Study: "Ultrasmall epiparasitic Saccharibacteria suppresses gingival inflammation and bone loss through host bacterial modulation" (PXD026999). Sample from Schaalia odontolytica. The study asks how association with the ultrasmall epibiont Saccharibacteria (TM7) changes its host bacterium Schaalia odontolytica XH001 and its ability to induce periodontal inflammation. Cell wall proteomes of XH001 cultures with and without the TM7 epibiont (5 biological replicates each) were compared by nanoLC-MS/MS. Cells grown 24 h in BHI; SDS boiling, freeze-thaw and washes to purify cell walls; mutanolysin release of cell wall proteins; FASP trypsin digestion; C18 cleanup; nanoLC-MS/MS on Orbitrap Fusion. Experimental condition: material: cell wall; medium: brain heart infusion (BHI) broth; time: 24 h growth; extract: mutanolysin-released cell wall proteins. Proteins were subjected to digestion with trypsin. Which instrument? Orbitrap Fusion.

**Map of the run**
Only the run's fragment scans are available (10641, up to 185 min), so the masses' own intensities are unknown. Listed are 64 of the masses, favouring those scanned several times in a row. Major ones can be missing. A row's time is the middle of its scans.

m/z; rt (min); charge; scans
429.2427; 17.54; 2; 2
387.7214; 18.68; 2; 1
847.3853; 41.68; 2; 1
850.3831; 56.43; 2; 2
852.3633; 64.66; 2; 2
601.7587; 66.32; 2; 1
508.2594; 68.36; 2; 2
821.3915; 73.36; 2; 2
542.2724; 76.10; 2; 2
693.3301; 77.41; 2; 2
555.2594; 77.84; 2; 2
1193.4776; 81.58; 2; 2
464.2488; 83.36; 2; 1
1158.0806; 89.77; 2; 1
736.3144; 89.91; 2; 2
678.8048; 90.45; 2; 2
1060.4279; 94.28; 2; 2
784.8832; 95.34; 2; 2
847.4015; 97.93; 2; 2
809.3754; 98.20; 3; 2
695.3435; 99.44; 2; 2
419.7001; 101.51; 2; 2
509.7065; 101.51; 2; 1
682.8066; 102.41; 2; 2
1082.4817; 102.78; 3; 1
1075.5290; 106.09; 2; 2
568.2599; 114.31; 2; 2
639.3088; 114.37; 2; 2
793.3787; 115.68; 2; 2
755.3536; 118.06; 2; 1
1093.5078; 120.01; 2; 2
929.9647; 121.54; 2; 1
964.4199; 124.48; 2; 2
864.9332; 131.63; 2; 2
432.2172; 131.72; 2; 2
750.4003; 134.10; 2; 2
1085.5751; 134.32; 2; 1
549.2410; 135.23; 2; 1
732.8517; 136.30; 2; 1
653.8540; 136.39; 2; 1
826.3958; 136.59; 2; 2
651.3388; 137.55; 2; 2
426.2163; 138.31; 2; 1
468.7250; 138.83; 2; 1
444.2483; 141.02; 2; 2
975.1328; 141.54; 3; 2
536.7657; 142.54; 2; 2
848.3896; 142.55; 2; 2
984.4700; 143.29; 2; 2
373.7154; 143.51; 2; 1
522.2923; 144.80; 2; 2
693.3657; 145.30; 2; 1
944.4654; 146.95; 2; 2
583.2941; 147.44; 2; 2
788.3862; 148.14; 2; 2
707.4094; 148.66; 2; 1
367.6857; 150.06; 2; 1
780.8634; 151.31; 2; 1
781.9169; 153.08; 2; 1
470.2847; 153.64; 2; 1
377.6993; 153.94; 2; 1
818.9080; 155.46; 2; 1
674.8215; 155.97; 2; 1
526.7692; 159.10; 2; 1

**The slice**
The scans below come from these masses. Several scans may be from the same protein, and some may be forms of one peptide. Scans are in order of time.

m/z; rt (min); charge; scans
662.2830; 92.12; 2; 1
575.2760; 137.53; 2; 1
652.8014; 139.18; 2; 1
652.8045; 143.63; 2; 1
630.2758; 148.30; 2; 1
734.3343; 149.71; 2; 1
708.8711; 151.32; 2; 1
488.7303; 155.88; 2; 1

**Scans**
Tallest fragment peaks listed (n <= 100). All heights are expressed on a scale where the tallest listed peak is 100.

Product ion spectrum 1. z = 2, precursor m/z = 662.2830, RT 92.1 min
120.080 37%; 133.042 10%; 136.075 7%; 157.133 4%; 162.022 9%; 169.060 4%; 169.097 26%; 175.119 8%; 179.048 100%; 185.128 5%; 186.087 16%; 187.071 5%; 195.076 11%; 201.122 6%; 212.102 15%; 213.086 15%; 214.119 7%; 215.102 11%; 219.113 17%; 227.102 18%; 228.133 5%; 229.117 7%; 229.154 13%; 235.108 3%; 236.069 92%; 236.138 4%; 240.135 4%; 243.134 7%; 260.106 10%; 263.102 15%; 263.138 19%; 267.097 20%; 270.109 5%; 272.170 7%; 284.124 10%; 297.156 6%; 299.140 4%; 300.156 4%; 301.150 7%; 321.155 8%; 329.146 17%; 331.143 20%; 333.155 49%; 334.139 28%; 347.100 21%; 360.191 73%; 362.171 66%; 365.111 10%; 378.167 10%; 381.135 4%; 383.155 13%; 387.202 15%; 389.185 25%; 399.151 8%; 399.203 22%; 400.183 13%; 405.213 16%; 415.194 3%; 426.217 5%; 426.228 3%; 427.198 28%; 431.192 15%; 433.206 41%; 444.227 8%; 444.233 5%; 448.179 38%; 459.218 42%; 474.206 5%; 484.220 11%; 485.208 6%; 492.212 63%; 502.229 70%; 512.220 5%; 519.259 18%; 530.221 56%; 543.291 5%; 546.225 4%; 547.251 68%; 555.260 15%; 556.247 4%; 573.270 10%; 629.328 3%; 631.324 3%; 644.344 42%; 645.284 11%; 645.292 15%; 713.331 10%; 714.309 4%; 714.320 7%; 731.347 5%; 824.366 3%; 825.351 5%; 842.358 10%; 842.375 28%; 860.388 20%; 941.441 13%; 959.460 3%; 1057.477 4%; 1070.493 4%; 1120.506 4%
Proposed peptide: QMALEGTEVEGC(+57.02) (secure)
Peak labels: 179.048 y1; 236.069 y2; 842.375 b8-H2O; 427.198 b4-NH3; 347.100 y3-H2O; 860.388 b8; 331.143 b3; 555.260 b5-H2O; 941.441 b9-H2O; 573.270 b5; 133.042 immonium C(cam); 713.331 b7-H2O; 260.106 b2; 365.111 y3; 444.227 b4; 426.217 b4-H2O; 731.347 b7; 556.247 b5-NH3; 1070.493 b10-H2O; 714.309 b7-NH3; 300.156 LEG internal; 959.460 b9

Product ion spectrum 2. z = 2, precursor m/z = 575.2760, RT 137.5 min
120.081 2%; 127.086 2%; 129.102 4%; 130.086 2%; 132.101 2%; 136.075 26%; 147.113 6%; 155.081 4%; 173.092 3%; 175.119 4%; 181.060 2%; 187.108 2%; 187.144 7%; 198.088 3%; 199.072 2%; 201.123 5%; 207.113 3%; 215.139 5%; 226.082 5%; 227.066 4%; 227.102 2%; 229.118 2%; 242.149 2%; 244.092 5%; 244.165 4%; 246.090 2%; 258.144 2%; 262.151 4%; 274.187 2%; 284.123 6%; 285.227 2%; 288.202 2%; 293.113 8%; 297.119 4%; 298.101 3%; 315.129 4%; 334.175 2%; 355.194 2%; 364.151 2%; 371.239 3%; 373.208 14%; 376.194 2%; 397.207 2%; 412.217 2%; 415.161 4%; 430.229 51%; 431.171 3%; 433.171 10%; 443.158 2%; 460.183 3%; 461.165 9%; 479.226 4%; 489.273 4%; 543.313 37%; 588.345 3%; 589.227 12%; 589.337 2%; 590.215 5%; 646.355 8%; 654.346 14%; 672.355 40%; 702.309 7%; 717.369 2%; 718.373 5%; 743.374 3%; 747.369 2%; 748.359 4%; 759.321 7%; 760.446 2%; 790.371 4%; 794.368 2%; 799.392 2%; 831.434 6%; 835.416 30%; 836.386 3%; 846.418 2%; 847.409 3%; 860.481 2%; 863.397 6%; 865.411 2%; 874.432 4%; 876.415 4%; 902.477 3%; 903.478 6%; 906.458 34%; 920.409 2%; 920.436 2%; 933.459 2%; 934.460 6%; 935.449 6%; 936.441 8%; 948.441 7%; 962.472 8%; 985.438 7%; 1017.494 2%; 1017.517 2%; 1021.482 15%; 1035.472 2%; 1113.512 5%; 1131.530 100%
Proposed peptide: QDAYEIGPEK (secure)
Peak labels: 430.229 y4; 672.355 y6; 543.313 y5; 906.458 y8; 835.416 y7; 136.075 immonium Y; 1021.482 y9; 373.208 y3; 654.346 y6-H2O; 589.227 b5-H2O; 461.165 b4-NH3; 293.113 YE internal; 702.309 b6-H2O; 284.123 GPE internal; 147.113 y1; 244.092 b2; 226.082 b2-H2O; 315.129 b3; 129.102 y1-H2O; 297.119 b3-H2O; 155.081 GP internal; 227.066 b2-NH3; 298.101 b3-NH3; 460.183 b4-H2O; 130.086 y1-NH3; 227.102 PE internal; 412.217 y4-H2O; 127.086 GP-CO internal; 258.144 y2-H2O; 364.151 AYE internal; 355.194 y3-H2O; 397.207 EIGP internal

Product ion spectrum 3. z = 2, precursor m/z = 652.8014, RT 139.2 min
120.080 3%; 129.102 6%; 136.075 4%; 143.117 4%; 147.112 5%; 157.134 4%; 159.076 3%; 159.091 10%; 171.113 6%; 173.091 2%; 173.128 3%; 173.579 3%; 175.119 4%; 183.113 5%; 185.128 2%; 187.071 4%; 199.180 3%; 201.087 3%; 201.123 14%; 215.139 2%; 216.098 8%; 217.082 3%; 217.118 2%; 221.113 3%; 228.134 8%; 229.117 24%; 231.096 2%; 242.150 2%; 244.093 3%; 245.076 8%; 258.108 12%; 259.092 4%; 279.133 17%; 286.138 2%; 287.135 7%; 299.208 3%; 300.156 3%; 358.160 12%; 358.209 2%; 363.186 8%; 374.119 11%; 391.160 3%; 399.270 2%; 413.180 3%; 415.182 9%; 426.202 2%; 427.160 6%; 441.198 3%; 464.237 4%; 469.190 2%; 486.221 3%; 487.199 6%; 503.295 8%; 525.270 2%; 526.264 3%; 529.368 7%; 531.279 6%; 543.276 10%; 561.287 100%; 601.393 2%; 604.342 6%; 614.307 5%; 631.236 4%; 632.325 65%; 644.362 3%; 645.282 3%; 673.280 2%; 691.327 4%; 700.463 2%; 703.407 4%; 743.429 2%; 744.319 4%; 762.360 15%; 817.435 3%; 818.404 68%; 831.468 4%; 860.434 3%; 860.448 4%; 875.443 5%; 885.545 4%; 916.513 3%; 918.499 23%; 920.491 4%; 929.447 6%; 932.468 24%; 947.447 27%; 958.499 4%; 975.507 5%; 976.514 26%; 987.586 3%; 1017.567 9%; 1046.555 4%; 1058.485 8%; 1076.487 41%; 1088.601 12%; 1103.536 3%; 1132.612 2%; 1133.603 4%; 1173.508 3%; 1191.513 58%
Proposed peptide: IDEEWAPTTDK (secure)
Peak labels: 561.287 y5; 818.404 y7; 632.325 y6; 1191.513 y10; 1076.487 y9; 947.447 y8; 229.117 b2; 201.123 a2; 358.160 b3; 374.119 DEE internal; 159.091 immonium W; 543.276 y5-H2O; 415.182 PTTD internal; 363.186 y3; 1058.485 y9-H2O; 245.076 DE internal; 487.199 b4; 129.102 y1-H2O; 614.307 y6-H2O; 147.112 y1; 259.092 EE internal; 464.237 y4; 744.319 b6; 1173.508 y10-H2O; 217.082 TD internal; 645.282 a5; 300.156 PTT internal; 469.190 b4-H2O; 231.096 EE-CO internal; 673.280 b5

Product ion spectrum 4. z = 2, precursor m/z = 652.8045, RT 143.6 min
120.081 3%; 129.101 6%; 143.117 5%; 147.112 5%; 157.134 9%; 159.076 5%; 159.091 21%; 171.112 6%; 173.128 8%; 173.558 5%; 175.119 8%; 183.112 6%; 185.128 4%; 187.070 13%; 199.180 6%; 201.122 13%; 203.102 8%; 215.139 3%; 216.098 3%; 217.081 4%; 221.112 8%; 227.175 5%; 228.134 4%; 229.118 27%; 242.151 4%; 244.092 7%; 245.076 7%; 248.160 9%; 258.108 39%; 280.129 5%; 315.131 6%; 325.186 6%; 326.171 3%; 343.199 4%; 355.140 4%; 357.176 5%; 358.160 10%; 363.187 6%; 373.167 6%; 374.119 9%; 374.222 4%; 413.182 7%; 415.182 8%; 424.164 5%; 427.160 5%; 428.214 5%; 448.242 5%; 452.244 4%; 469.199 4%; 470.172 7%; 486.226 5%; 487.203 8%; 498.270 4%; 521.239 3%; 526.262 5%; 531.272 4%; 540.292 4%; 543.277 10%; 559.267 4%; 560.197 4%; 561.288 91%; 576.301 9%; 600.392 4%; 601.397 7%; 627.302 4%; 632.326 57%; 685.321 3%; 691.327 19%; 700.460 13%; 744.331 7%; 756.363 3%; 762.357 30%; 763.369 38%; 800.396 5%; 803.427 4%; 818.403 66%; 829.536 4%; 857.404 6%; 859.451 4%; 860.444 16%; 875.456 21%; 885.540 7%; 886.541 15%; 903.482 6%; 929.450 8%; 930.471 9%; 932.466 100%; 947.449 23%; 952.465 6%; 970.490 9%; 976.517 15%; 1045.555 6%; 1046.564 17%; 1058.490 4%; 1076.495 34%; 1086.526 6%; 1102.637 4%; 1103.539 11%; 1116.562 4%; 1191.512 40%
The same precursor as scan 3, but 4 min later. The peaks in common include that scan's y1, y3, y5, y6, y7, y8, y9 and y10.
Proposed peptide: IDEEWAPTTDK (secure)
Peak labels: 561.288 y5; 818.403 y7; 632.326 y6; 1191.512 y10; 1076.495 y9; 229.118 b2; 947.449 y8; 159.091 immonium W; 201.122 a2; 358.160 b3; 543.277 y5-H2O; 374.119 DEE internal; 487.203 b4; 415.182 PTTD internal; 129.101 y1-H2O; 363.187 y3; 147.112 y1; 800.396 y7-H2O; 1058.490 y9-H2O; 560.197 DEEW internal; 469.199 b4-H2O

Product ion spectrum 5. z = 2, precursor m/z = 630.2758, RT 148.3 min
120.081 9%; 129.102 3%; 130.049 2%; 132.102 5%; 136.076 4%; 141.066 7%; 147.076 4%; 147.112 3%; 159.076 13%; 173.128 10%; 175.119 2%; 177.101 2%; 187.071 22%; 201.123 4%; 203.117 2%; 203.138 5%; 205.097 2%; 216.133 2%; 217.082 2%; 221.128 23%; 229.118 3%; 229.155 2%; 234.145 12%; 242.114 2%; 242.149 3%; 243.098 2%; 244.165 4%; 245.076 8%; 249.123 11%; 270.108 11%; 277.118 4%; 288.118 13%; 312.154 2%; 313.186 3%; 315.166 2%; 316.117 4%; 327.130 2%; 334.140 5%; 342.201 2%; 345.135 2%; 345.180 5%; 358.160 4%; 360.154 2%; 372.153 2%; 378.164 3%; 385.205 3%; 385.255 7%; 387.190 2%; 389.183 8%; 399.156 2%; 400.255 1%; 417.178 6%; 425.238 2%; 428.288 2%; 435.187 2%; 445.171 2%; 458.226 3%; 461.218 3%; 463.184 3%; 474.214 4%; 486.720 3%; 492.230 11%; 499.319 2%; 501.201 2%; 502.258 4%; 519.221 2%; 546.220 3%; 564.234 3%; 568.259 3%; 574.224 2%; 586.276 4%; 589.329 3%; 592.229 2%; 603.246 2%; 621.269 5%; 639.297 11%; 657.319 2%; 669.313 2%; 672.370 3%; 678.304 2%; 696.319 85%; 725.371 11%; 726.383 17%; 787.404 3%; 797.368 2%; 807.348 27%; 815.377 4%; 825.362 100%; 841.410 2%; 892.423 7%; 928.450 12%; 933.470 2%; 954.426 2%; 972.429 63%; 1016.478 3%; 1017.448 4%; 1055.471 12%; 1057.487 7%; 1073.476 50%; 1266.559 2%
Proposed peptide: GETFEGFEESK (secure)
Peak labels: 825.362 y7; 696.319 y6; 972.429 y8; 1073.476 y9; 807.348 y7-H2O; 221.128 TF-CO internal; 187.071 b2; 159.076 a2; 288.118 b3; 1055.471 y9-H2O; 234.145 y2; 270.108 b3-H2O; 249.123 TF internal; 639.297 y5; 492.230 y4; 120.081 immonium F; 417.178 b4-H2O; 621.269 p-H2O^2+; 345.180 y3-H2O; 334.140 FEG internal; 277.118 FE internal; 474.214 y4-H2O; 147.112 y1; 129.102 y1-H2O; 564.234 b5; 463.184 EGFE internal; 546.220 b5-H2O; 378.164 ETF internal; 486.720 y8^2+; 217.082 ES internal; 435.187 b4; 954.426 y8-H2O; 205.097 GF internal; 360.154 ETF-H2O internal; 603.246 b6-H2O; 177.101 GF-CO internal; 216.133 y2-H2O; 678.304 y6-H2O

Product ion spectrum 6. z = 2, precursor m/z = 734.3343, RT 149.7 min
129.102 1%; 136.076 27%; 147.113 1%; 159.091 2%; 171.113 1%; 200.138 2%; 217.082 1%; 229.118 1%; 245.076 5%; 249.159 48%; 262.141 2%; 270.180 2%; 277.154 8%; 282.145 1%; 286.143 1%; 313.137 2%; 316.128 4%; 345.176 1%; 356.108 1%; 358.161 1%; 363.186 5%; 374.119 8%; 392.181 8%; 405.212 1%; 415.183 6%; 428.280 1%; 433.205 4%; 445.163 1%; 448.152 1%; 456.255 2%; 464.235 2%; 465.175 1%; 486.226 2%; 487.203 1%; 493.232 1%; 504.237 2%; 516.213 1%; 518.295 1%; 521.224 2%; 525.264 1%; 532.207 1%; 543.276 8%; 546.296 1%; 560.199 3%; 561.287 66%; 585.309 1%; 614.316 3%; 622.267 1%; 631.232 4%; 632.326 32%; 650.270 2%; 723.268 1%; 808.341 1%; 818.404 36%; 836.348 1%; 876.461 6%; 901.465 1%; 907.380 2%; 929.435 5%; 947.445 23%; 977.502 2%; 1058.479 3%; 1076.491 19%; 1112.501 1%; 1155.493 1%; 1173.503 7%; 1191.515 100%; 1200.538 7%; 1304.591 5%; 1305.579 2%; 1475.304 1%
Compared with scan 4, this peptide measures about 163.06 Da heavier. Recurring here: scan 4's y1, y3, y5, y6, y7, y8, y9 and y10. Moved by the same mass: that scan's b2 to 392.181 (b3 here), b3 to 521.224 (b4 here), b4 to 650.270 (b5 here).
Proposed peptide: YIDEEWAPTTDK (secure)
Peak labels: 1191.515 y10; 561.287 y5; 249.159 a2; 818.404 y7; 632.326 y6; 136.076 immonium Y; 947.445 y8; 1076.491 y9; 374.119 DEE internal; 392.181 b3; 277.154 b2; 543.276 y5-H2O; 1173.503 y10-H2O; 415.183 PTTD internal; 929.435 y8-H2O; 245.076 DE internal; 1304.591 y11; 363.186 y3; 316.128 EW internal; 560.199 DEEW internal; 1058.479 y9-H2O; 614.316 y6-H2O; 521.224 b4; 464.235 y4; 907.380 b7; 650.270 b5; 159.091 immonium W; 262.141 y2; 229.118 ID internal; 493.232 a4; 217.082 TD internal; 147.113 y1; 487.203 IDEE internal; 836.348 b6; 622.267 a5; 129.102 y1-H2O; 358.161 IDE internal; 345.176 y3-H2O; 356.108 DEE-H2O internal

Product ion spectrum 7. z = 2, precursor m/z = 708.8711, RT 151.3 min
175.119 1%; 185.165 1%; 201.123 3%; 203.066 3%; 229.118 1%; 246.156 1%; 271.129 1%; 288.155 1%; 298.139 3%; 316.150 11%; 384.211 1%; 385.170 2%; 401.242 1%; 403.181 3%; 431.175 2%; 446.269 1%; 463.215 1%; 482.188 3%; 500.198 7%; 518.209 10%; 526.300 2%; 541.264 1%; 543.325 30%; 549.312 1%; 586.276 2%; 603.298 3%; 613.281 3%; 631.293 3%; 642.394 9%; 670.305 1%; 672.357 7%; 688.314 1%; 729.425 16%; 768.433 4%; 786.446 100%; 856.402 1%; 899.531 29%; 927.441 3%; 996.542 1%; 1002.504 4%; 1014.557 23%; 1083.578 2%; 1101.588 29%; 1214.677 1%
Proposed peptide: SDLSDIGSVPSIAR (secure)
Peak labels: 786.446 y8; 543.325 y5; 1101.588 y11; 899.531 y9; 1014.557 y10; 729.425 y7; 316.150 b3; 518.209 b5; 642.394 y6; 500.198 b5-H2O; 768.433 y8-H2O; 631.293 b6; 298.139 b3-H2O; 203.066 b2; 613.281 b6-H2O; 603.298 a6; 403.181 b4; 201.123 LS internal; 526.300 y5-NH3; 385.170 b4-H2O; 1083.578 y11-H2O; 431.175 DLSD internal; 175.119 y1; 229.118 DL internal; 996.542 y10-H2O; 856.402 b9-H2O; 670.305 b7-H2O; 246.156 y2; 1214.677 y12; 288.155 a3; 688.314 b7; 446.269 y4

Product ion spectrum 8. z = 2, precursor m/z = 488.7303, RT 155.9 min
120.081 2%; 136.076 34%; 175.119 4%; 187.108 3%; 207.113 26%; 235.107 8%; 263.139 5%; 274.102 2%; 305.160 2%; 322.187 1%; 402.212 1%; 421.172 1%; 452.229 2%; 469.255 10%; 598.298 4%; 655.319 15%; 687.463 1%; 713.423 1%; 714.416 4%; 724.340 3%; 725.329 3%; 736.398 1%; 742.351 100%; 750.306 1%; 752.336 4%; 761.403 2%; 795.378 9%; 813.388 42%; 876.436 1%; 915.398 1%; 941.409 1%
Proposed peptide: YASGEFFR (secure)
Peak labels: 742.351 y6; 813.388 y7; 136.076 immonium Y; 207.113 a2; 655.319 y5; 469.255 y3; 795.378 y7-H2O; 235.107 b2; 598.298 y4; 175.119 y1; 724.340 y6-H2O; 725.329 y6-NH3; 305.160 y2-NH3; 452.229 y3-NH3; 120.081 immonium F; 274.102 SGE internal; 322.187 y2; 421.172 SGEF internal

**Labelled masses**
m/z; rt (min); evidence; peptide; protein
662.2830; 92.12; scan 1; QMALEGTEVEGC(+57.02); nrdE
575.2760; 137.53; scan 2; QDAYEIGPEK; nrdE
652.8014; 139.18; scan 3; IDEEWAPTTDK; nrdE
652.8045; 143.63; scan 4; IDEEWAPTTDK; nrdE
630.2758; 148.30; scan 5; GETFEGFEESK; nrdE
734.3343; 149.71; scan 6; YIDEEWAPTTDK; nrdE
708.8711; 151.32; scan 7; SDLSDIGSVPSIAR; nrdE
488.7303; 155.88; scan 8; YASGEFFR; nrdE

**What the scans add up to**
- Scans 1, 2, 3, 4, 5, 6, 7 and 8: 7 peptides of Ribonucleoside-diphosphate reductase (nrdE, A0A857A7L4). These scans cover residues 450-463, 521-539, 541-552, 640-649 and 702-713 of its 718 residues.